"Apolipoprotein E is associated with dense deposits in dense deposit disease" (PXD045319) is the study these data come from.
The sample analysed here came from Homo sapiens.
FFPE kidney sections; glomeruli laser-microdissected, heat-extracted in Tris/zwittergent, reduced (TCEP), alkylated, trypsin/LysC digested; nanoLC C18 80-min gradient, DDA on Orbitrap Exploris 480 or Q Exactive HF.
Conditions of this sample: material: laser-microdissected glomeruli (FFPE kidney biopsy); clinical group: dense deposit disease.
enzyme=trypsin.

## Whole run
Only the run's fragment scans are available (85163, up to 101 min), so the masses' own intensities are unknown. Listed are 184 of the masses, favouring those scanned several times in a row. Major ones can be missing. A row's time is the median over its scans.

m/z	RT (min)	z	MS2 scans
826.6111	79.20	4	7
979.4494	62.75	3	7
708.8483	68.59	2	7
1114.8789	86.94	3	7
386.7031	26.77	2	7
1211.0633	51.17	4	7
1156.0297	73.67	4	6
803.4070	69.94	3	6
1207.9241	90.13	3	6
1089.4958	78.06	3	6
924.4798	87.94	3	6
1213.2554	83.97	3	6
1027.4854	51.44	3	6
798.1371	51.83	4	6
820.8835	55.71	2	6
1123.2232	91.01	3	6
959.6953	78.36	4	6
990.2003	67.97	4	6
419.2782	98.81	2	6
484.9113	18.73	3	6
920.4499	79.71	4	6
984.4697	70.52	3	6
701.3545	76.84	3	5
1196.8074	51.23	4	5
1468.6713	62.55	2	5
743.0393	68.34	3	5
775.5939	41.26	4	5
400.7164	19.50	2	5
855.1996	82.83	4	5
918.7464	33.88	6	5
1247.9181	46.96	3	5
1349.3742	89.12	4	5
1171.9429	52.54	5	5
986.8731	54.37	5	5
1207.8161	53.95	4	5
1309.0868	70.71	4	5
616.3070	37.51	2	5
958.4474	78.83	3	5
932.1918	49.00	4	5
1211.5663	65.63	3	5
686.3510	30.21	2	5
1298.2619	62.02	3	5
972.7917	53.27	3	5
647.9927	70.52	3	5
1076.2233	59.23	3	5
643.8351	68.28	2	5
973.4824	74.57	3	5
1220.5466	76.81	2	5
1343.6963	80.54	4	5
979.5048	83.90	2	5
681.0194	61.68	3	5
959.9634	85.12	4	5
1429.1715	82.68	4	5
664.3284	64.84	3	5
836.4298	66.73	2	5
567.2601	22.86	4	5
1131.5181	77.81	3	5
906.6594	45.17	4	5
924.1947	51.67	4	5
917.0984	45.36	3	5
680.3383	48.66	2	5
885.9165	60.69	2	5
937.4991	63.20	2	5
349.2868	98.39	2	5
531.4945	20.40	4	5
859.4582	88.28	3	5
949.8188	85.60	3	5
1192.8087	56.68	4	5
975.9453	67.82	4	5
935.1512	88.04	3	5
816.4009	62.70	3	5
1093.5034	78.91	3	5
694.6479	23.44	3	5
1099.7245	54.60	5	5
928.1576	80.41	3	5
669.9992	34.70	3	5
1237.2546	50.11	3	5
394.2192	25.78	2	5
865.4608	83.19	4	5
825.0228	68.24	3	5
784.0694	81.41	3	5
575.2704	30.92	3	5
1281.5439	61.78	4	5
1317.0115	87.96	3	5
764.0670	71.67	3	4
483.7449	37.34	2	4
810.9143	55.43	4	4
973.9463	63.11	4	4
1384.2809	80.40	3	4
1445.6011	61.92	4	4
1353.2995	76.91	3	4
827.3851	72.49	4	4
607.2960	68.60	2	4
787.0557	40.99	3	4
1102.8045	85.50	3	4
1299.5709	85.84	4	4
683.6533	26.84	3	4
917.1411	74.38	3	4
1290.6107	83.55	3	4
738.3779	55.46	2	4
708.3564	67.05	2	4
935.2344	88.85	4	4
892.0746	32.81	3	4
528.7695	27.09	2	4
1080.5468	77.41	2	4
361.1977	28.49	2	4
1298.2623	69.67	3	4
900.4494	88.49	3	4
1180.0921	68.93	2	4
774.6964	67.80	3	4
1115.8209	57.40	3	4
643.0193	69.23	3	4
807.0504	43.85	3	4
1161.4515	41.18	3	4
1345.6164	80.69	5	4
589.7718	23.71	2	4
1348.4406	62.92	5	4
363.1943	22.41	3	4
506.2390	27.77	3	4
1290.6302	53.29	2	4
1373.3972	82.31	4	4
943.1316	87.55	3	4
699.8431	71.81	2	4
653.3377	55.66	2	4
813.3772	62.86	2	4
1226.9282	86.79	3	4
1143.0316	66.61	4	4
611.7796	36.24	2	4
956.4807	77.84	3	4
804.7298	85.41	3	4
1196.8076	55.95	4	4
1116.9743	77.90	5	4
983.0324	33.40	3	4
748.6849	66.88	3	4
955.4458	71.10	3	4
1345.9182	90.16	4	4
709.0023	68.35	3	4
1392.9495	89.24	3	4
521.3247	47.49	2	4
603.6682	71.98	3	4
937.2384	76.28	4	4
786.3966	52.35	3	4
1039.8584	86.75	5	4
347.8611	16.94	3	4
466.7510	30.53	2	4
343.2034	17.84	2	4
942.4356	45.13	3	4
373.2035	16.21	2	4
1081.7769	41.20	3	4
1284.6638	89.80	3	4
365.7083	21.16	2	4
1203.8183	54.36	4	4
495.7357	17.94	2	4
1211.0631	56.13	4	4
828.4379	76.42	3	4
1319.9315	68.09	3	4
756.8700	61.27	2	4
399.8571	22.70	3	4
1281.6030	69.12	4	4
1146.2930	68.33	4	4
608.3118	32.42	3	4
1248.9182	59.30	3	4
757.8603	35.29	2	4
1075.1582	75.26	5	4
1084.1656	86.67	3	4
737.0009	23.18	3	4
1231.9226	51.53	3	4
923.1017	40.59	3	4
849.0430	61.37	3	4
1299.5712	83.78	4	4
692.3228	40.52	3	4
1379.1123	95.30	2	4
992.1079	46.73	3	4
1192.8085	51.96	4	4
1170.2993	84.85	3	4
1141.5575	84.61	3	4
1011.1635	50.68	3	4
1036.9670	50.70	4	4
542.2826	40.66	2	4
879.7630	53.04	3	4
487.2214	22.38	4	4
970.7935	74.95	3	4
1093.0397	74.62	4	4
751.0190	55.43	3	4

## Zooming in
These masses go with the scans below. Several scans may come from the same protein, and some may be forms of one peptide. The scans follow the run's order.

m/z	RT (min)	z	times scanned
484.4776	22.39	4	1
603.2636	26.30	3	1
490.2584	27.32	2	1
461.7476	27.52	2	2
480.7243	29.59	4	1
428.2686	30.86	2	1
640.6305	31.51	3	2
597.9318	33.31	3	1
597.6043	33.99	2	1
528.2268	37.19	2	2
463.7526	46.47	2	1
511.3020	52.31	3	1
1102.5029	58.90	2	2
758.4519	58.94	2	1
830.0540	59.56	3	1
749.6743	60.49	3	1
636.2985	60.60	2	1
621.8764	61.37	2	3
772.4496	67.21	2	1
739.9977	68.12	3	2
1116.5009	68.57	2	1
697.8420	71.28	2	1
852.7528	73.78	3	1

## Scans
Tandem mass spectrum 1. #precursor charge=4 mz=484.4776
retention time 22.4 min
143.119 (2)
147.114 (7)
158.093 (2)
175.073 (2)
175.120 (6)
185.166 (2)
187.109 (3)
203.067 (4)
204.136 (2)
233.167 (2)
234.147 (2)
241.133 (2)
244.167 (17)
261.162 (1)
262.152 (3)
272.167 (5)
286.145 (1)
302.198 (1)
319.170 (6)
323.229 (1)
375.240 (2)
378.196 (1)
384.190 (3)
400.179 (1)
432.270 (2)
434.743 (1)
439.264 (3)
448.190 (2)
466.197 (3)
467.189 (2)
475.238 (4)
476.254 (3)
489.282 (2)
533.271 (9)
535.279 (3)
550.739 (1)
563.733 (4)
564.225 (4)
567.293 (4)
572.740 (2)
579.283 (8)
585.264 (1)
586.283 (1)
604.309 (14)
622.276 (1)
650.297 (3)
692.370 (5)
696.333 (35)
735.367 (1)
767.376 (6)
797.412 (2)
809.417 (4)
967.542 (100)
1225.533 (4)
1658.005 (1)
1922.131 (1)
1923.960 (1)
Best candidate: KC[+57.0215]HTC[+57.0215]QNGGTVILM[+15.9949]DGK, probability 90%
Source protein: Complement component C9 (C9, P02748)
Peaks accounted for: 147.114 [y1] | 187.109 [y2-NH3] | 204.136 [y2] | 448.190 [y4-H2O] | 466.197 [y4] | 563.733 [b10-H2O++] | 564.225 [b10-NH3++] | 572.740 [b10++] | 579.283 [y5] | 622.276 [b11++] | 692.370 [y6] | 696.333 [y13-NH3++] | 735.367 [b13++] | 1225.533 [b11-H2O]

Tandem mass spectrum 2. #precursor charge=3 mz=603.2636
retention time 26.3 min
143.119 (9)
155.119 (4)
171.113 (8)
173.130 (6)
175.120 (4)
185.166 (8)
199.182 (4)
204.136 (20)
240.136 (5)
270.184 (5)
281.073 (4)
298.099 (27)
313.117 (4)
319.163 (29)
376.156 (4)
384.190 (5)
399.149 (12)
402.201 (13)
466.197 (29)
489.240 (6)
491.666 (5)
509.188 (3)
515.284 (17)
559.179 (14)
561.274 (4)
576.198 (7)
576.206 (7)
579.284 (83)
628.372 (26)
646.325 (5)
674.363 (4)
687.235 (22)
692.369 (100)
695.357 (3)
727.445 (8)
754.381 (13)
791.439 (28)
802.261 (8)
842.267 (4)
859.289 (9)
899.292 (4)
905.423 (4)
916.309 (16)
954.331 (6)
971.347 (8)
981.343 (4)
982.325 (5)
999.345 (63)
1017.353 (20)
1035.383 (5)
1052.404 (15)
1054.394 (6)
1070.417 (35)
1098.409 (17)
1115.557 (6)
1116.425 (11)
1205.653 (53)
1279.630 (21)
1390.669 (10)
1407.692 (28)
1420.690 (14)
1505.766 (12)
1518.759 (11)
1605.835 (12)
Against scan 1, the neutral mass is about 127.11 Da lighter. Shared peaks include scan 1's y2, y4, y5 and y6. Moved by the same mass, divided by the ion's charge: scan 1's b10++ to 509.188 (b9++ here).
Best candidate: C[+57.0215]HTC[+57.0215]QN[+0.9840]GGTVILM[+15.9949]DGK, probability 98%
Source protein: Complement component C9 (C9, P02748)
Peaks accounted for: 204.136 [y2] | 298.099 [b2] | 319.163 [y3] | 376.156 [internal-LM[+15.9949]D] | 399.149 [b3] | 402.201 [y4-CH4SO] | 466.197 [y4] | 489.240 [internal-ILM[+15.9949]D] | 509.188 [b9++] | 515.284 [y5-CH4SO] | 559.179 [b4] | 579.284 [y5] | 628.372 [y6-CH4SO] | 674.363 [y6-H2O] | 687.235 [b5] | 692.369 [y6] | 791.439 [y7] | 802.261 [b6] | 842.267 [b7-NH3] | 859.289 [b7] | 899.292 [b8-NH3] | 916.309 [b8] | 999.345 [b9-H2O] | 1017.353 [b9] | 1098.409 [b10-H2O] | 1116.425 [b10]

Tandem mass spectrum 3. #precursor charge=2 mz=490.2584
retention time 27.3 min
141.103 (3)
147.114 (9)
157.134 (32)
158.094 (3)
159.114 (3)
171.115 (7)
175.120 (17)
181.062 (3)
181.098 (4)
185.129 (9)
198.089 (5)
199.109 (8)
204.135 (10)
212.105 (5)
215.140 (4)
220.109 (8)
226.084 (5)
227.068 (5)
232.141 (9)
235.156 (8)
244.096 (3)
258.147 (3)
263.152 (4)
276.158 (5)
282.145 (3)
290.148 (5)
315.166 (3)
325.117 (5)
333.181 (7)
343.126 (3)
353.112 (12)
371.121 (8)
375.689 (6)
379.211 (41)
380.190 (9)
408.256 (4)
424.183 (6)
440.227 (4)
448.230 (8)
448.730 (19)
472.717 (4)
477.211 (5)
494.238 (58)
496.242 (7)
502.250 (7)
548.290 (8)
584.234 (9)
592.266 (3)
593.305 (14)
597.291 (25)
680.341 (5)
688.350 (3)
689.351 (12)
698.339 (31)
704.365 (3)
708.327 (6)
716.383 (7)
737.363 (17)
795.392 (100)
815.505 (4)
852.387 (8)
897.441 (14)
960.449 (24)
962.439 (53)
Best candidate: ALPTTYE[+57.0215]K, probability 50%; else ALPTTYEK[+57.0215], probability 20%; else something unlisted, probability 30%
Positional isomers that this scan does not fully resolve.
Source protein: Complement component C9 (C9, P02748), if the peptide is right
Peaks accounted for, assuming the first: 147.114 [y1] | 157.134 [a2] | 185.129 [b2] | 315.166 [y2-H2O] | 333.181 [y2] | 496.242 [y3] | 597.291 [y4] | 698.339 [y5] | 795.392 [y6]

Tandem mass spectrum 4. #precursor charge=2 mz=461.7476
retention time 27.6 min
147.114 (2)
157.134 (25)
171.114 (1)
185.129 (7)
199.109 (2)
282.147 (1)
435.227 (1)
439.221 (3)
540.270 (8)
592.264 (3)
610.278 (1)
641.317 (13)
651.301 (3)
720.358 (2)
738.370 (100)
Best candidate: ALPTTYEK, probability 99%
Source protein: Complement component C9 (C9, P02748)
Peaks accounted for: 147.114 [y1] | 157.134 [a2] | 171.114 [internal-PT-CO] | 185.129 [b2] | 199.109 [internal-PT] | 439.221 [y3] | 540.270 [y4] | 592.264 [internal-PTTYE] | 641.317 [y5] | 720.358 [y6-H2O] | 738.370 [y6]

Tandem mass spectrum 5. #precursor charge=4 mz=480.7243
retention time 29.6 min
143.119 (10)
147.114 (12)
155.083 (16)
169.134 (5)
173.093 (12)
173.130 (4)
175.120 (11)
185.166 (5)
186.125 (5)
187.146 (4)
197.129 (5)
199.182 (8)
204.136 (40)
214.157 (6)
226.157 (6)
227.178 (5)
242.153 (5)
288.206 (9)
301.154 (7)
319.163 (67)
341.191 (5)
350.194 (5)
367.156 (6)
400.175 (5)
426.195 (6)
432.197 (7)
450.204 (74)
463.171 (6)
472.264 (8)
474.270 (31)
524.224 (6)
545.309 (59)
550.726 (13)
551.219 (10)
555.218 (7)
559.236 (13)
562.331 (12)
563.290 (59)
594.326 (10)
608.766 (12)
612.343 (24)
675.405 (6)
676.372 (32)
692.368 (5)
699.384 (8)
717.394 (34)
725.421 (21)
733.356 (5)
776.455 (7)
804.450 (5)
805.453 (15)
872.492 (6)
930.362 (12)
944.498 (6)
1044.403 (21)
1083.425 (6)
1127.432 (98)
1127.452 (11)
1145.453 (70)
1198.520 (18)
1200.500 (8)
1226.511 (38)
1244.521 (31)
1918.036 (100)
Best candidate: KC[+57.0215]HTC[+57.0215]QN[+0.9840]GGTVILMDGK, probability 90%; else KC[+57.0215]HTC[+57.0215]Q[+0.9840]NGGTVILMDGK, probability 5%
Positional isomers that this scan does not fully resolve.
Source protein: Complement component C9 (C9, P02748)
Peaks accounted for, assuming the first: 147.114 [y1] | 186.125 [y2-H2O] | 199.182 [internal-IL-CO] | 204.136 [y2] | 227.178 [internal-IL] | 301.154 [y3-H2O] | 319.163 [y3] | 426.195 [b3] | 432.197 [y4-H2O] | 450.204 [y4] | 563.290 [y5] | 676.372 [y6] | 930.362 [b7] | 1044.403 [b9] | 1127.452 [b10-H2O] | 1145.453 [b10] | 1226.511 [b11-H2O] | 1244.521 [b11]

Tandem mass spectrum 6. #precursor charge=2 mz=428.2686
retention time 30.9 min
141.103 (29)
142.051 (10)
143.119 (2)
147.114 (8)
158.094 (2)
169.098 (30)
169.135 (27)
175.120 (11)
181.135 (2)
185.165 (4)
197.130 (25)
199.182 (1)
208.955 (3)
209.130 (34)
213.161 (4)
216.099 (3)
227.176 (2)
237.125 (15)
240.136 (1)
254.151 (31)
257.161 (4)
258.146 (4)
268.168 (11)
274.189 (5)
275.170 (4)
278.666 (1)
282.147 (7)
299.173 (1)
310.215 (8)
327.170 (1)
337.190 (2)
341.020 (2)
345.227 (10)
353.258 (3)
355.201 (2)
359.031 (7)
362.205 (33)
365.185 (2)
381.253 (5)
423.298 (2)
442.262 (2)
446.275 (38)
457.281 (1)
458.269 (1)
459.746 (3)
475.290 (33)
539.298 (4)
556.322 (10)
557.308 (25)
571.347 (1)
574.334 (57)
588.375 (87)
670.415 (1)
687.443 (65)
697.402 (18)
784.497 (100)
Best candidate: APVLISQK, probability 99%
Source protein: Complement component C9 (C9, P02748) (or a close relative)
Peaks accounted for: 141.103 [a2] | 147.114 [y1] | 169.098 [b2] | 169.135 [internal-PV-CO] | 185.165 [internal-VL-CO] | 197.130 [internal-PV] | 199.182 [internal-LI-CO] | 213.161 [internal-VL] | 216.099 [internal-SQ] | 227.176 [internal-LI] | 257.161 [y2-H2O] | 258.146 [y2-NH3] | 268.168 [b3] | 275.170 [y2] | 310.215 [internal-PVL] | 353.258 [a4] | 362.205 [y3] | 381.253 [b4] | 423.298 [internal-PVLI] | 457.281 [y4-H2O] | 458.269 [y4-NH3] | 475.290 [y4] | 571.347 [y5-NH3] | 588.375 [y5] | 670.415 [y6-NH3] | 687.443 [y6] | 784.497 [y7]

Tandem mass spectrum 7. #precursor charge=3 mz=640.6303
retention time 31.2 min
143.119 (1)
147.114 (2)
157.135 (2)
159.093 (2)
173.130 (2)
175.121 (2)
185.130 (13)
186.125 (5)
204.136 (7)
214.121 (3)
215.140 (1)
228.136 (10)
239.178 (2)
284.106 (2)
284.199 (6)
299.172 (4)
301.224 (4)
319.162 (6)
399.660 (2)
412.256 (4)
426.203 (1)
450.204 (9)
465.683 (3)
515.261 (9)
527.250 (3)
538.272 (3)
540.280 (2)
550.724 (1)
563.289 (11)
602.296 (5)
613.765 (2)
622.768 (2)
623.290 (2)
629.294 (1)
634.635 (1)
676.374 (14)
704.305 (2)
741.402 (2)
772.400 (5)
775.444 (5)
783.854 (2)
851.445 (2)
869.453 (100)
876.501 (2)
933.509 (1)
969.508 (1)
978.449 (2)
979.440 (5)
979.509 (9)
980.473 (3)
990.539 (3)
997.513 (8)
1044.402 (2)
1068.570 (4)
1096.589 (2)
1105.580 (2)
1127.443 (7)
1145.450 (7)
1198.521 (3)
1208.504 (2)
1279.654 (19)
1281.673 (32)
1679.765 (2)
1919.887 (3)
The same neutral mass as scan 5, in a different charge state, but 2 min later. Recurring here: that scan's b9, b10, y1, y2, y3, y4, y5 and y6.
Best candidate: KC[+57.0215]HTC[+57.0215]QN[+0.9840]GGTVILMDGK, probability 95%
Source protein: Complement component C9 (C9, P02748)
Peaks accounted for: 147.114 [y1] | 186.125 [y2-H2O] | 204.136 [y2] | 319.162 [y3] | 399.660 [b6-NH3++] | 426.203 [b3] | 450.204 [y4] | 465.683 [b7++] | 527.250 [b4] | 563.289 [y5] | 613.765 [b11-H2O++] | 622.768 [b11++] | 634.635 [parent-H2O+++] | 676.374 [y6] | 775.444 [y7] | 876.501 [y8] | 933.509 [y9] | 990.539 [y10] | 1044.402 [b9] | 1105.580 [y11] | 1127.443 [b10-H2O] | 1145.450 [b10] | 1919.887 [parent]

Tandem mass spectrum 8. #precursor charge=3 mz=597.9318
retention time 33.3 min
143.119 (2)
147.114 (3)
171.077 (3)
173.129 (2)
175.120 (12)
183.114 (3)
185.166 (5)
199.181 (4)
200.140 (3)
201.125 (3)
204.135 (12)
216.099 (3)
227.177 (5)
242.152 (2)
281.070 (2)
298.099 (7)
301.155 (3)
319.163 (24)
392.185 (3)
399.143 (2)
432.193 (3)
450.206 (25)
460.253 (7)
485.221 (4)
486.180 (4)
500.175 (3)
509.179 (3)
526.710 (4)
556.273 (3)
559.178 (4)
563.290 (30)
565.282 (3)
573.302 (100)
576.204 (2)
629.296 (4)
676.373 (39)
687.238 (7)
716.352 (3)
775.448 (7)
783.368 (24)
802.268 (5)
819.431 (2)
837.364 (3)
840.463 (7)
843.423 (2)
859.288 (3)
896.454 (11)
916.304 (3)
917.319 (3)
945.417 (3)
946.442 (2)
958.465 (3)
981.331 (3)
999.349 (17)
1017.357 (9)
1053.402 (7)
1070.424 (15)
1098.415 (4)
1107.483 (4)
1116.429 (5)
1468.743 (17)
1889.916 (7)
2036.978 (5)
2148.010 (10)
Relative to scan 2, this peptide measures about 16.00 Da lighter. The peaks in common include that scan's b6, b7, b8, b9, b9++, b10, y2 and y3. Moved by the same mass: that scan's y4 to 450.206, y5 to 563.290, y6 to 676.373, y7 to 775.448.
Best candidate: C[+57.0215]HTC[+57.0215]QN[+0.9840]GGTVILMDGK, probability 99%
Source protein: Complement component C9 (C9, P02748)
Peaks accounted for: 147.114 [y1] | 173.129 [internal-TV-CO] | 183.114 [internal-TV-H2O] | 199.181 [internal-IL-CO] | 201.125 [internal-TV] | 204.135 [y2] | 216.099 [internal-GGT] | 227.177 [internal-IL] | 298.099 [b2] | 301.155 [y3-H2O] | 319.163 [y3] | 399.143 [b3] | 432.193 [y4-H2O] | 450.206 [y4] | 500.175 [b9-H2O++] | 509.179 [b9++] | 559.178 [b4] | 563.290 [y5] | 676.373 [y6] | 687.238 [b5] | 775.448 [y7] | 802.268 [b6] | 859.288 [b7] | 916.304 [b8] | 999.349 [b9-H2O] | 1017.357 [b9] | 1098.415 [b10-H2O] | 1116.429 [b10]

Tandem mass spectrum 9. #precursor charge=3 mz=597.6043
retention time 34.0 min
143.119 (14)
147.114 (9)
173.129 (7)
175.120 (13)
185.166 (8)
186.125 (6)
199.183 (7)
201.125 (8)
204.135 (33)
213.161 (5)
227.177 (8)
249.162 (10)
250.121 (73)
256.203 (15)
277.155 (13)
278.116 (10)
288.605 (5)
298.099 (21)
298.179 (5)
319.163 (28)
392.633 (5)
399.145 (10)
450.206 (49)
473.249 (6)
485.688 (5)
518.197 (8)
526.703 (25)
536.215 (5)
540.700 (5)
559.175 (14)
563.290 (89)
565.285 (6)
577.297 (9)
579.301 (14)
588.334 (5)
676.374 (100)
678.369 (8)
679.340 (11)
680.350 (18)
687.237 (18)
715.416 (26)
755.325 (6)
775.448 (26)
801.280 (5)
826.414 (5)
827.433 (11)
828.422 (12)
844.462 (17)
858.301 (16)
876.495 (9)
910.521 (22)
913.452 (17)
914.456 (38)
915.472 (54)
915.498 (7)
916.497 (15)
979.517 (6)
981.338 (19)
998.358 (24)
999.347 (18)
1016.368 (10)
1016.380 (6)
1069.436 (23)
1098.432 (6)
Relative to scan 8, the neutral mass is about 0.98 Da lighter. Shared peaks include scan 8's b5, y1, y2, y3, y4, y5, y6 and y7. Moved by the same mass: that scan's b6 to 801.280, b7 to 858.301, b9 to 1016.368.
Best candidate: C[+57.0215]HTC[+57.0215]QNGGTVILMDGK, probability 99%
Source protein: Complement component C9 (C9, P02748)
Peaks accounted for: 147.114 [y1] | 173.129 [internal-TV-CO] | 185.166 [internal-VI-CO] | 186.125 [y2-H2O] | 199.183 [internal-IL-CO] | 201.125 [internal-TV] | 204.135 [y2] | 213.161 [internal-VI] | 227.177 [internal-IL] | 298.099 [b2] | 319.163 [y3] | 392.633 [b6-NH3++] | 399.145 [b3] | 450.206 [y4] | 473.249 [internal-ILMD] | 559.175 [b4] | 563.290 [y5] | 676.374 [y6] | 687.237 [b5] | 775.448 [y7] | 801.280 [b6] | 858.301 [b7] | 876.495 [y8] | 915.498 [y9-H2O] | 916.497 [y9-NH3] | 998.358 [b9-H2O] | 999.347 [b9-NH3] | 1016.368 [b9]

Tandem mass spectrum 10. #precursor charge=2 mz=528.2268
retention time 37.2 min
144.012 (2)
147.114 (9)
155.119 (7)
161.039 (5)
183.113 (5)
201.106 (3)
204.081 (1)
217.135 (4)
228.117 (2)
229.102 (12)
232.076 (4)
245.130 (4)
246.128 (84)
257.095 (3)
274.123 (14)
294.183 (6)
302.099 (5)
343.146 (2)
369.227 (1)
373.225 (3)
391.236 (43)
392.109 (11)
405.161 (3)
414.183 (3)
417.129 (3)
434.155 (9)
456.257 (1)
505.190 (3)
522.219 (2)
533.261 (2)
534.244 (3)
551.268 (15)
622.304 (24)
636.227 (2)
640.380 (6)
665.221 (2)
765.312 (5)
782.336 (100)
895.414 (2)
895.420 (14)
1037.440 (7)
Best candidate: C[+57.0215]LC[+57.0215]AC[+57.0215]PFK, probability 99%
Source protein: Complement component C9 (C9, P02748)
Peaks accounted for: 147.114 [y1] | 204.081 [internal-C[+57.0215]A-CO] | 217.135 [internal-PF-CO] | 232.076 [internal-C[+57.0215]A] | 245.130 [internal-PF] | 246.128 [a2] | 274.123 [b2] | 294.183 [y2] | 373.225 [y3-H2O] | 391.236 [y3] | 392.109 [internal-C[+57.0215]AC[+57.0215]] | 405.161 [internal-C[+57.0215]PF] | 434.155 [b3] | 505.190 [b4] | 534.244 [y4-NH3] | 551.268 [y4] | 622.304 [y5] | 665.221 [b5] | 765.312 [y6-NH3] | 782.336 [y6] | 895.414 [y7]

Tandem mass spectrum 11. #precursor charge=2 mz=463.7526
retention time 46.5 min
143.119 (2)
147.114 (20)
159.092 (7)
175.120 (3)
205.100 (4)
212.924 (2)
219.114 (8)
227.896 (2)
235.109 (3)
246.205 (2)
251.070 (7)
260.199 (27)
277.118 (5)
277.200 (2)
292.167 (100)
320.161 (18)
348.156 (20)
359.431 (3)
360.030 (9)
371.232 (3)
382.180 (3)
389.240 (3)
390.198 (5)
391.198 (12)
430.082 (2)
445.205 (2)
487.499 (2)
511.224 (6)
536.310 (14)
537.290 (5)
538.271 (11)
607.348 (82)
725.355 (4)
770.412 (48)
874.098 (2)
Best candidate: K[+27.9949]YAFELK, probability 90%
Source protein: Complement component C9 (C9, P02748) (or a close relative)
Peaks accounted for: 147.114 [y1] | 219.114 [internal-AF] | 235.109 [internal-YA] | 260.199 [y2] | 277.118 [internal-FE] | 292.167 [a2] | 320.161 [b2] | 348.156 [internal-AFE] | 371.232 [y3-H2O] | 382.180 [internal-YAF] | 389.240 [y3] | 391.198 [b3] | 511.224 [internal-YAFE] | 536.310 [y4] | 538.271 [b4] | 607.348 [y5] | 770.412 [y6]

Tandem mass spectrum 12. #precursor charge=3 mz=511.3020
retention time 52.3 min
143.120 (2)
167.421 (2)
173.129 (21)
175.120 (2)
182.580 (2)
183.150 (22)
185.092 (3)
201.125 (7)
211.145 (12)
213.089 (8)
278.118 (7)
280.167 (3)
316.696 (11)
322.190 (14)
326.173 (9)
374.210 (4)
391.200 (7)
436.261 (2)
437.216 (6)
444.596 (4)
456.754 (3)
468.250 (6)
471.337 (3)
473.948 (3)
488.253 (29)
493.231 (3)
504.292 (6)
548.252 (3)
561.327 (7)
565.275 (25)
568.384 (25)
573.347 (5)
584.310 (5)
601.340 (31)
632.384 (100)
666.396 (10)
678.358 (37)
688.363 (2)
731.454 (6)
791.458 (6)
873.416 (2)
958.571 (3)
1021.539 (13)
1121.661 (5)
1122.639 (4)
Best candidate: LSPIYNLVPVK[+14.0157]M[+15.9949]K, probability 70%; else LSPIYNLVPVKM[+15.9949]K[+14.0157], probability 15%
Positional isomers that this scan does not fully resolve.
Source protein: Complement component C9 (C9, P02748)
Peaks accounted for, assuming the first: 173.129 [a2] | 201.125 [b2] | 280.167 [b3-H2O] | 316.696 [y5++] | 374.210 [internal-PIY] | 391.200 [internal-IYN] | 436.261 [y3] | 488.253 [internal-PIYN] | 561.327 [y9++] | 568.384 [y5-CH4SO] | 601.340 [internal-PIYNL] | 632.384 [y5] | 666.396 [y11++] | 731.454 [y6] | 958.571 [y8]

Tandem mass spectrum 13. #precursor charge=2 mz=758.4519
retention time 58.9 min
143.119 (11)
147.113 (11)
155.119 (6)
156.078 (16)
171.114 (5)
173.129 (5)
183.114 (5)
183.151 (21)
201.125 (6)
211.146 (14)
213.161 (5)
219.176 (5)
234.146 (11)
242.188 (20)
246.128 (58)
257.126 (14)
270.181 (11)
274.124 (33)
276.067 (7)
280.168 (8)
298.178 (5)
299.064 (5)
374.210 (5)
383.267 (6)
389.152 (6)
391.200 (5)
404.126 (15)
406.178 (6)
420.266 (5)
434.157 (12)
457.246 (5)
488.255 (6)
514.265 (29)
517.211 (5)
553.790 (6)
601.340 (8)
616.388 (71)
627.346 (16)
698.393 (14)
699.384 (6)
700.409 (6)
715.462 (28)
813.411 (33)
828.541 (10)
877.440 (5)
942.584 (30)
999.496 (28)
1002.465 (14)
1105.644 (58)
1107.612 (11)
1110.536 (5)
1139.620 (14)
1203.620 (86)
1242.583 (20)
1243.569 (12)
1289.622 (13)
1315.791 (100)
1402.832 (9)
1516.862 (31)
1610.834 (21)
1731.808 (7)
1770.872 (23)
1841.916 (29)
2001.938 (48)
Best candidate: LSPIYNLVPVK[+14.0157]MK, probability 80%; else LSPIYNLVPVKMK[+14.0157], probability 5%; else something unlisted, probability 15%
Positional isomers that this scan does not fully resolve.
Source protein: Complement component C9 (C9, P02748)
Peaks accounted for, assuming the first: 147.113 [y1] | 173.129 [a2] | 183.114 [b2-H2O] | 201.125 [b2] | 270.181 [a3] | 280.168 [b3-H2O] | 298.178 [b3] | 374.210 [internal-PIY] | 391.200 [internal-IYN] | 420.266 [y3] | 488.255 [internal-PIYN] | 601.340 [internal-PIYNL] | 616.388 [y5] | 700.409 [internal-PIYNLV] | 715.462 [y6] | 828.541 [y7] | 942.584 [y8] | 1105.644 [y9] | 1315.791 [y11] | 1402.832 [y12]

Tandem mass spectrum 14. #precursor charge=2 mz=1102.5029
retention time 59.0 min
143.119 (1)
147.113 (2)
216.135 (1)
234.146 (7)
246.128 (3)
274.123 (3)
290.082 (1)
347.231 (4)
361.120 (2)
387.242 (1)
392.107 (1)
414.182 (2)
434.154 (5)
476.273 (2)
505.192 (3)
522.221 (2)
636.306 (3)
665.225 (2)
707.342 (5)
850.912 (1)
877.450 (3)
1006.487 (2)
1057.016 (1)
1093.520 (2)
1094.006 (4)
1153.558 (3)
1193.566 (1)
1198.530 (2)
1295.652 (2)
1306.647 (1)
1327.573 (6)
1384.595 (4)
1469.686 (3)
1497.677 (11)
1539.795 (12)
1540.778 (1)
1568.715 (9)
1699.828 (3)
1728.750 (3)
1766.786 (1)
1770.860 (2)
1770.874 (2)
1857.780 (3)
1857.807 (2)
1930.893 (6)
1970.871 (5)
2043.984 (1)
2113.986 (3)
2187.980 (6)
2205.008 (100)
Against scan 10, this peptide measures about 1148.55 Da heavier. Recurring here: that scan's b2, b3, b4, b5 and y1. Shifted by that mass: scan 10's y3 to 1539.795 (y13 here), y4 to 1699.828 (y14 here), y5 to 1770.860 (y15 here), y6 to 1930.893 (y16 here), y7 to 2043.984 (y17 here).
Best candidate: C[+57.0215]LC[+57.0215]AC[+57.0215]PFK[+14.0157]FEGIAC[+57.0215]EISK, probability 90%
Source protein: Complement component C9 (C9, P02748)
Peaks accounted for: 147.113 [y1] | 216.135 [y2-H2O] | 234.146 [y2] | 246.128 [a2] | 274.123 [b2] | 290.082 [internal-C[+57.0215]E] | 347.231 [y3] | 361.120 [internal-AC[+57.0215]E] | 387.242 [internal-PFK[+14.0157]] | 392.107 [internal-C[+57.0215]AC[+57.0215]] | 434.154 [b3] | 476.273 [y4] | 505.192 [b4] | 636.306 [y5] | 665.225 [b5] | 707.342 [y6] | 877.450 [y8] | 1006.487 [y9] | 1094.006 [parent-NH3++] | 1153.558 [y10] | 1198.530 [b9] | 1327.573 [b10] | 1384.595 [b11] | 1469.686 [a12] | 1497.677 [b12] | 1539.795 [y13] | 1568.715 [b13] | 1699.828 [y14] | 1728.750 [b14] | 1770.860 [y15] | 1857.780 [b15] | 1930.893 [y16] | 1970.871 [b16] | 2043.984 [y17]

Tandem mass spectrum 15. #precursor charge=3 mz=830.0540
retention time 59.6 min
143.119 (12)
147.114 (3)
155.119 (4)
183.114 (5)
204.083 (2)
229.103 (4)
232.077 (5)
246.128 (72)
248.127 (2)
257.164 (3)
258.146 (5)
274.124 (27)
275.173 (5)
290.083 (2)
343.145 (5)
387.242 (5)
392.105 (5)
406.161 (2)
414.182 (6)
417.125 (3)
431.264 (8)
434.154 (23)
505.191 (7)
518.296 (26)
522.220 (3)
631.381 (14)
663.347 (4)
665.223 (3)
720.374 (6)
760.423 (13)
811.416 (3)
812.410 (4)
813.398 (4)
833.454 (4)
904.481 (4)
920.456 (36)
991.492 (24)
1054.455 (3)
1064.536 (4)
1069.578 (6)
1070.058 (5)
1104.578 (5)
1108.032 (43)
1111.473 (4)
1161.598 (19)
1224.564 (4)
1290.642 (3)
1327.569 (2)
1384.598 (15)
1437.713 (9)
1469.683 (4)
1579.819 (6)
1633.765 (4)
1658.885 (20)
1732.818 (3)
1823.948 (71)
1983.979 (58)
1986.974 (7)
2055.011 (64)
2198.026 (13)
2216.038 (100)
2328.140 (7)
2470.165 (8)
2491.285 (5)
Best candidate: C[+57.0215]LC[+57.0215]AC[+57.0215]PFK[+42.0106]FEGIAC[+57.0215]EISKQK, probability 20%; else C[+57.0215]LC[+57.0215]AC[+57.0215]PFKFEGIAC[+57.0215]EISK[+42.0106]QK, probability 5%; else something unlisted, probability 75%
Positional isomers that this scan does not fully resolve.
Source protein: Complement component C9 (C9, P02748), if the peptide is right
Peaks accounted for, assuming the first: 143.119 [Imm-K(ac)] | 147.114 [y1] | 204.083 [internal-C[+57.0215]A-CO] | 232.077 [internal-C[+57.0215]A] | 246.128 [a2] | 257.164 [y2-H2O] | 258.146 [y2-NH3] | 274.124 [b2] | 275.173 [y2] | 290.083 [internal-C[+57.0215]E] | 392.105 [internal-C[+57.0215]AC[+57.0215]] | 406.161 [a3] | 434.154 [b3] | 505.191 [b4] | 665.223 [b5] | 1108.032 [y18++] | 1579.819 [y13] | 1823.948 [y15] | 1983.979 [y16] | 2055.011 [y17] | 2198.026 [y18-NH3] | 2328.140 [y19]

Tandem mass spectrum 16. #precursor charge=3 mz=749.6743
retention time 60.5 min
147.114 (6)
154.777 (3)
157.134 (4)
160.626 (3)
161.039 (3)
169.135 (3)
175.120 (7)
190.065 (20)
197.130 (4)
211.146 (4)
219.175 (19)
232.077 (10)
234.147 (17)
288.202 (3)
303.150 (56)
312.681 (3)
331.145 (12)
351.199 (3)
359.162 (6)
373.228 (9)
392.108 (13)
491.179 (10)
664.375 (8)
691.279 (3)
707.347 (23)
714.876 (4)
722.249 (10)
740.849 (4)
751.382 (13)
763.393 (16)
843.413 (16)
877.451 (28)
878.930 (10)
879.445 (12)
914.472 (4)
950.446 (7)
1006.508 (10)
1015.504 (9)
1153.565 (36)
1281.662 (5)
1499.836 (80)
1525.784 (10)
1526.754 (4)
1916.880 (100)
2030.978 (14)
Relative to scan 14, the neutral mass is about 43.01 Da heavier. Recurring here: scan 14's y1, y2, y6, y8 and y10.
Best candidate: [+57.0215]-C[+57.0215]LC[+57.0215]AC[+57.0215]PFKFEGIAC[+57.0215]EISK, probability 65%; else something unlisted, probability 35%
Source protein: Complement component C9 (C9, P02748), if the peptide is right
Peaks accounted for: 147.114 [y1] | 190.065 [a1] | 232.077 [internal-C[+57.0215]A] | 234.147 [y2] | 303.150 [a2] | 331.145 [b2] | 373.228 [internal-PFK] | 392.108 [internal-C[+57.0215]AC[+57.0215]] | 491.179 [b3] | 707.347 [y6] | 714.876 [y12++] | 722.249 [b5] | 763.393 [y13++] | 843.413 [y14++] | 877.451 [y8] | 878.930 [y15++] | 1153.565 [y10] | 1281.662 [y11] | 1525.784 [y13] | 1916.880 [y16]

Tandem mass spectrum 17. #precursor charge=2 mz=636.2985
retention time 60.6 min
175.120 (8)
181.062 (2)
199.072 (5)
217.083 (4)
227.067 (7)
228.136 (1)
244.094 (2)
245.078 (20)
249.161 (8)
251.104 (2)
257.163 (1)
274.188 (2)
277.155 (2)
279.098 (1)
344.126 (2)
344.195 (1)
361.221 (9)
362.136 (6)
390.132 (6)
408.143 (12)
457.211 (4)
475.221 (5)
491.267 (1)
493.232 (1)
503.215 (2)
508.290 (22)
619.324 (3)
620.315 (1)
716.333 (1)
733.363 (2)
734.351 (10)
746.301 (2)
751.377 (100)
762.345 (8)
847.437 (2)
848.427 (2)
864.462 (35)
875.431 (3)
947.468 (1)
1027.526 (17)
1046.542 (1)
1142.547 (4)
Best candidate: EDYINEFSVR, probability 99%
Source protein: Complement component C9 (C9, P02748)
Peaks accounted for: 175.120 [y1] | 217.083 [a2] | 227.067 [b2-H2O] | 228.136 [internal-IN] | 244.094 [internal-NE] | 245.078 [b2] | 249.161 [internal-YI-CO] | 251.104 [internal-DY-CO] | 257.163 [y2-NH3] | 274.188 [y2] | 277.155 [internal-YI] | 279.098 [internal-DY] | 344.195 [y3-NH3] | 361.221 [y3] | 390.132 [b3-H2O] | 408.143 [b3] | 491.267 [y4-NH3] | 503.215 [b4-H2O] | 508.290 [y4] | 619.324 [y5-H2O] | 733.363 [y6-H2O] | 734.351 [y6-NH3] | 746.301 [b6-H2O] | 751.377 [y6] | 847.437 [y7-NH3] | 864.462 [y7] | 1027.526 [y8] | 1142.547 [y9]

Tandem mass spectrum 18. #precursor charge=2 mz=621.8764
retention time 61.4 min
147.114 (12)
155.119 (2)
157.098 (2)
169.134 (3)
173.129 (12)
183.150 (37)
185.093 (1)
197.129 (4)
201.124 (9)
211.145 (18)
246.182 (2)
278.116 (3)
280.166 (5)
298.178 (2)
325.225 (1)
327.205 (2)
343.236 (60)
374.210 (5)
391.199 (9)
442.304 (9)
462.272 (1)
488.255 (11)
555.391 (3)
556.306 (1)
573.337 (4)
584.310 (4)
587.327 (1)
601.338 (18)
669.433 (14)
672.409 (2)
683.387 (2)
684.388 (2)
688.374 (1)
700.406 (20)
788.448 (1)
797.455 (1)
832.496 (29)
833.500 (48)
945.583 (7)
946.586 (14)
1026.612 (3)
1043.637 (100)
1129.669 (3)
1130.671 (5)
Best candidate: LSPIYNLVPVK, probability 99%
Source protein: Complement component C9 (C9, P02748)
Peaks accounted for: 147.114 [y1] | 173.129 [a2] | 201.124 [b2] | 246.182 [y2] | 280.166 [b3-H2O] | 298.178 [b3] | 325.225 [y3-H2O] | 327.205 [internal-NLV] | 343.236 [y3] | 374.210 [internal-PIY] | 391.199 [internal-IYN] | 442.304 [y4] | 488.255 [internal-PIYN] | 555.391 [y5] | 601.338 [internal-PIYNL] | 669.433 [y6] | 688.374 [b6] | 700.406 [internal-PIYNLV] | 832.496 [y7] | 945.583 [y8] | 1129.669 [y10]

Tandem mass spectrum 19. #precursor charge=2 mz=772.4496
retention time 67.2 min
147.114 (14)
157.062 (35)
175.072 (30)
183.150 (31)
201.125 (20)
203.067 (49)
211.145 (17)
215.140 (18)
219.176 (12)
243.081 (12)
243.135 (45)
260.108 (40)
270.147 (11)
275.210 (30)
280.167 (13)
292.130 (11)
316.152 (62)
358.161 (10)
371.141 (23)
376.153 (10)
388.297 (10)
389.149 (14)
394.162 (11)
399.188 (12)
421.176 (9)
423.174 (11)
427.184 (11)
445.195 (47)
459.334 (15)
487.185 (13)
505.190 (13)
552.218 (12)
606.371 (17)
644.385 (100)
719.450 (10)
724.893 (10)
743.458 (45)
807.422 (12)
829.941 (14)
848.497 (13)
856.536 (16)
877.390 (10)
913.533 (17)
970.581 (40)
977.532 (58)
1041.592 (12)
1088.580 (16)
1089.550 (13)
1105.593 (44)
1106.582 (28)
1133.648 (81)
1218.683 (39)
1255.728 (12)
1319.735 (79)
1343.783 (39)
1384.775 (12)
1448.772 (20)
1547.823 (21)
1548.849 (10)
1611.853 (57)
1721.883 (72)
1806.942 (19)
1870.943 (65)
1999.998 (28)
Relative to scan 18, the neutral mass is about 301.15 Da heavier. Recurring here: scan 18's b2 and y1. Moved by the same mass: that scan's y3 to 644.385 (y5 here), y4 to 743.458 (y6 here), y5 to 856.536 (y7 here), y6 to 970.581 (y8 here), y7 to 1133.648 (y9 here).
Best candidate: LSPIYNLVPVK[+42.0106]MK, probability 85%; else something unlisted, probability 15%
Source protein: Complement component C9 (C9, P02748)
Peaks accounted for: 147.114 [y1] | 201.125 [b2] | 280.167 [b3-H2O] | 644.385 [y5] | 743.458 [y6] | 856.536 [y7] | 970.581 [y8] | 1133.648 [y9] | 1343.783 [y11]

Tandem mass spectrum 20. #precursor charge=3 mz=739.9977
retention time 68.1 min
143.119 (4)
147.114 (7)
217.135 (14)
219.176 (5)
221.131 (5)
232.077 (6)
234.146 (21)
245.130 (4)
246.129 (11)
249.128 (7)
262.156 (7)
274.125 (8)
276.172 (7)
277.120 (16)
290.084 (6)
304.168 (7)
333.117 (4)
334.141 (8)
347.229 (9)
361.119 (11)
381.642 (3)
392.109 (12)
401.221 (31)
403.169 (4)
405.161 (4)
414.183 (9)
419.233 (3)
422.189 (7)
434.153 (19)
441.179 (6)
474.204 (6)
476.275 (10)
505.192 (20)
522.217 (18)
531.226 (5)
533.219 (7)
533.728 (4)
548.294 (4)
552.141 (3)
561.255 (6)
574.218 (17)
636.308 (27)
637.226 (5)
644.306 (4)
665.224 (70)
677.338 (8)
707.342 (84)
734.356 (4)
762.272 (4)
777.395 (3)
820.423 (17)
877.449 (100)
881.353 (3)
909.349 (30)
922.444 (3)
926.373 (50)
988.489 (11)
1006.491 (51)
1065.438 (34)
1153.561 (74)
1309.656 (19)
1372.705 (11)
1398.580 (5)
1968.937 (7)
Compared with scan 14, this peptide measures about 13.98 Da heavier. Recurring here: that scan's y2, y3, y4, y5, y6, y8, y9 and y10. Moved by the same mass: that scan's b11 to 1398.580.
Best candidate: C[+57.0215]LC[+57.0215]AC[+57.0215]PFK[+27.9949]FEGIAC[+57.0215]EISK, probability 90%
Source protein: Complement component C9 (C9, P02748)
Peaks accounted for: 147.114 [y1] | 217.135 [internal-PF-CO] | 232.077 [internal-C[+57.0215]A] | 234.146 [y2] | 245.130 [internal-PF] | 246.129 [a2] | 274.125 [b2] | 276.172 [internal-FK[+27.9949]-CO] | 277.120 [internal-FE] | 290.084 [internal-C[+57.0215]E] | 304.168 [internal-FK[+27.9949]] | 334.141 [internal-FEG] | 347.229 [y3] | 361.119 [internal-AC[+57.0215]E] | 392.109 [internal-C[+57.0215]AC[+57.0215]] | 401.221 [internal-PFK[+27.9949]] | 403.169 [internal-C[+57.0215]EI] | 405.161 [internal-C[+57.0215]PF] | 434.153 [b3] | 474.204 [internal-IAC[+57.0215]E] | 476.275 [y4] | 505.192 [b4] | 533.219 [b8++] | 548.294 [internal-PFK[+27.9949]F] | 561.255 [internal-C[+57.0215]PFK[+27.9949]] | 636.308 [y5] | 637.226 [a5] | 665.224 [b5] | 677.338 [internal-PFK[+27.9949]FE] | 707.342 [y6] | 734.356 [internal-PFK[+27.9949]FEG] | 762.272 [b6] | 777.395 [y13++] | 820.423 [y7] | 877.449 [y8] | 881.353 [a7] | 909.349 [b7] | 988.489 [y9-H2O] | 1006.491 [y9] | 1065.438 [b8] | 1153.561 [y10] | 1309.656 [y11] | 1398.580 [b11]

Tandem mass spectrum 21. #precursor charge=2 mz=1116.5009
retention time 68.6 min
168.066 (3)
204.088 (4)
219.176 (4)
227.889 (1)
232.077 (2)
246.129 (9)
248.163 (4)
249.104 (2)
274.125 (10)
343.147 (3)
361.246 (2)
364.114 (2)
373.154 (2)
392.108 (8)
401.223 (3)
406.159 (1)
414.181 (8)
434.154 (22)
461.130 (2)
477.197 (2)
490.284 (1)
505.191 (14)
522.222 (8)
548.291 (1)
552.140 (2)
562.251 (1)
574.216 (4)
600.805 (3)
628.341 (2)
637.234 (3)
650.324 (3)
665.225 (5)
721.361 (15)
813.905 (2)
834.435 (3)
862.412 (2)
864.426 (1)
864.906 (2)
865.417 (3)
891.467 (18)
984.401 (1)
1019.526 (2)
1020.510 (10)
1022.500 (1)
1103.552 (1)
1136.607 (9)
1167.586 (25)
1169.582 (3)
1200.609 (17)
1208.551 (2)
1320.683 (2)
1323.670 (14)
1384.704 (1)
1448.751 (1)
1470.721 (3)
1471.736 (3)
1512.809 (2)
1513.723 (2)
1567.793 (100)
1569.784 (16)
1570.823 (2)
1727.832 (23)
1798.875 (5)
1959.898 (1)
Best candidate: C[+57.0215]LC[+57.0215]AC[+57.0215]PFKFEGIAC[+57.0215]EISK[+42.0106], probability 35%; else something unlisted, probability 65%
Source protein: Complement component C9 (C9, P02748), if the peptide is right
Peaks accounted for: 232.077 [internal-C[+57.0215]A] | 246.129 [a2] | 274.125 [b2] | 392.108 [internal-C[+57.0215]AC[+57.0215]] | 406.159 [a3] | 434.154 [b3] | 477.197 [a4] | 505.191 [b4] | 637.234 [a5] | 665.225 [b5] | 864.426 [y14++] | 1323.670 [y11] | 1470.721 [y12] | 1471.736 [y12 13C] | 1567.793 [y13] | 1727.832 [y14] | 1798.875 [y15]

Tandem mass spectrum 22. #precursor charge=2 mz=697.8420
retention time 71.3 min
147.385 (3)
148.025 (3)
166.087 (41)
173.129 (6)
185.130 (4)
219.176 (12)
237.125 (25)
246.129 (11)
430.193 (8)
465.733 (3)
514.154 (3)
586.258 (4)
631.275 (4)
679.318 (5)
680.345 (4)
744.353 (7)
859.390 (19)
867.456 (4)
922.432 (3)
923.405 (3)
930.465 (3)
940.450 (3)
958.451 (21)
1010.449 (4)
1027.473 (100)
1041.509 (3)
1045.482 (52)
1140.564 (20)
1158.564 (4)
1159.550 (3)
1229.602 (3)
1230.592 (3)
Best candidate: C[+57.0215]LGYHLDVSLAF, probability 99%
Source protein: Complement component C9 (C9, P02748)
Peaks accounted for: 166.087 [y1] | 185.130 [internal-LA] | 237.125 [y2] | 246.129 [a2] | 430.193 [b7++] | 631.275 [b5] | 744.353 [b6] | 859.390 [b7] | 940.450 [b8-H2O] | 958.451 [b8] | 1027.473 [b9-H2O] | 1045.482 [b9] | 1140.564 [b10-H2O] | 1158.564 [b10] | 1229.602 [b11]

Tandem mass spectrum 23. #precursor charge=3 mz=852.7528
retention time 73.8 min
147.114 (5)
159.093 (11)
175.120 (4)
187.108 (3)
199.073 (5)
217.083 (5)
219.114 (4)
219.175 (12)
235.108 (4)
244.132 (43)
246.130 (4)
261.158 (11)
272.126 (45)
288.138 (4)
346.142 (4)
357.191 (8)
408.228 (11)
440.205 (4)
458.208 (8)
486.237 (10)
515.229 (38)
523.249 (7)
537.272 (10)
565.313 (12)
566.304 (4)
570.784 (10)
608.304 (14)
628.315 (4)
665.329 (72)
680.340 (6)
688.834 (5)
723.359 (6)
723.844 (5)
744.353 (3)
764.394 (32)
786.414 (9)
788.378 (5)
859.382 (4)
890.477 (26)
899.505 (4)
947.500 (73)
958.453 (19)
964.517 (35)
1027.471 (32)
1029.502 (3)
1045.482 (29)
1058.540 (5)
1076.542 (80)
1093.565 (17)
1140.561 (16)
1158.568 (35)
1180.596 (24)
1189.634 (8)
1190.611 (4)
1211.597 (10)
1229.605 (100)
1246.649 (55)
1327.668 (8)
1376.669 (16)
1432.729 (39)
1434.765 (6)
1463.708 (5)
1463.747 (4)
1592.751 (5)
Compared with scan 22, this peptide measures about 1161.57 Da heavier. The peaks in common include scan 22's b6, b7, b8, b9, b10 and b11. Shifted by that mass: that scan's y1 to 1327.668 (y12 here).
Best candidate: C[+57.0215]LGYHLDVSLAFSEISVGAEFNK, probability 99%
Source protein: Complement component C9 (C9, P02748)
Peaks accounted for: 147.114 [y1] | 187.108 [internal-VS] | 199.073 [internal-SE-H2O] | 217.083 [internal-SE] | 219.114 [internal-AF] | 235.108 [internal-FS] | 244.132 [y2-NH3] | 246.130 [a2] | 261.158 [y2] | 408.228 [y3] | 523.249 [b9++] | 537.272 [y4] | 570.784 [b10-H2O++] | 608.304 [y5] | 665.329 [y6] | 688.834 [b12++] | 723.359 [b13-H2O++] | 744.353 [b6] | 764.394 [y7] | 859.382 [b7] | 947.500 [y9-NH3] | 958.453 [b8] | 964.517 [y9] | 1027.471 [b9-H2O] | 1045.482 [b9] | 1076.542 [y10-NH3] | 1093.565 [y10] | 1140.561 [b10-H2O] | 1158.568 [b10] | 1180.596 [y11] | 1211.597 [b11-H2O] | 1229.605 [b11] | 1327.668 [y12] | 1376.669 [b12] | 1463.708 [b13] | 1592.751 [b14]

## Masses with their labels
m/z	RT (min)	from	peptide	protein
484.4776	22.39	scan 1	KC[+57.0215]HTC[+57.0215]QNGGTVILM[+15.9949]DGK	C9
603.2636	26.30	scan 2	C[+57.0215]HTC[+57.0215]QN[+0.9840]GGTVILM[+15.9949]DGK	C9
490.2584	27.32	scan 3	ALPTTYE[+57.0215]K (only a guess)	C9, if the peptide is right
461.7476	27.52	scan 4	ALPTTYEK	C9
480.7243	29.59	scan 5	KC[+57.0215]HTC[+57.0215]QN[+0.9840]GGTVILMDGK (site uncertain)	C9
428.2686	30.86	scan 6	APVLISQK	C9 (or a close relative)
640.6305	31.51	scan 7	KC[+57.0215]HTC[+57.0215]QN[+0.9840]GGTVILMDGK	C9
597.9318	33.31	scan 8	C[+57.0215]HTC[+57.0215]QN[+0.9840]GGTVILMDGK	C9
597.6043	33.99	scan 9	C[+57.0215]HTC[+57.0215]QNGGTVILMDGK	C9
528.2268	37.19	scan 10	C[+57.0215]LC[+57.0215]AC[+57.0215]PFK	C9
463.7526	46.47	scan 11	K[+27.9949]YAFELK	C9 (or a close relative)
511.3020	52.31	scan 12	LSPIYNLVPVK[+14.0157]M[+15.9949]K (site uncertain)	C9
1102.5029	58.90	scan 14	C[+57.0215]LC[+57.0215]AC[+57.0215]PFK[+14.0157]FEGIAC[+57.0215]EISK	C9
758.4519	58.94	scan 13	LSPIYNLVPVK[+14.0157]MK (site uncertain)	C9
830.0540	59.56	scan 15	C[+57.0215]LC[+57.0215]AC[+57.0215]PFK[+42.0106]FEGIAC[+57.0215]EISKQK (only a guess)	C9, if the peptide is right
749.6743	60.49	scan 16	[+57.0215]-C[+57.0215]LC[+57.0215]AC[+57.0215]PFKFEGIAC[+57.0215]EISK (uncertain)	C9, if the peptide is right
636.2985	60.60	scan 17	EDYINEFSVR	C9
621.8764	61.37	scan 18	LSPIYNLVPVK	C9
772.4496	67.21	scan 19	LSPIYNLVPVK[+42.0106]MK	C9
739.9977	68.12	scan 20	C[+57.0215]LC[+57.0215]AC[+57.0215]PFK[+27.9949]FEGIAC[+57.0215]EISK	C9
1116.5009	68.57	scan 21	C[+57.0215]LC[+57.0215]AC[+57.0215]PFKFEGIAC[+57.0215]EISK[+42.0106] (only a guess)	C9, if the peptide is right
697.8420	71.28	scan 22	C[+57.0215]LGYHLDVSLAF	C9
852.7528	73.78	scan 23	C[+57.0215]LGYHLDVSLAFSEISVGAEFNK	C9

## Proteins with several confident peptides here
- Scans 1, 2, 4, 5, 6, 7, 8, 9, 10, 11, 12, 13, 14, 17, 18, 19, 20, 22 and 23: 12 peptides of Complement component C9 (C9, P02748). These scans cover residues 325-332, 380-402, 435-441, 465-485 and 499-543 of its 559 residues. 2 of the peptides could also come from a close relative. Scans 3, 15, 16 and 21 may belong here too.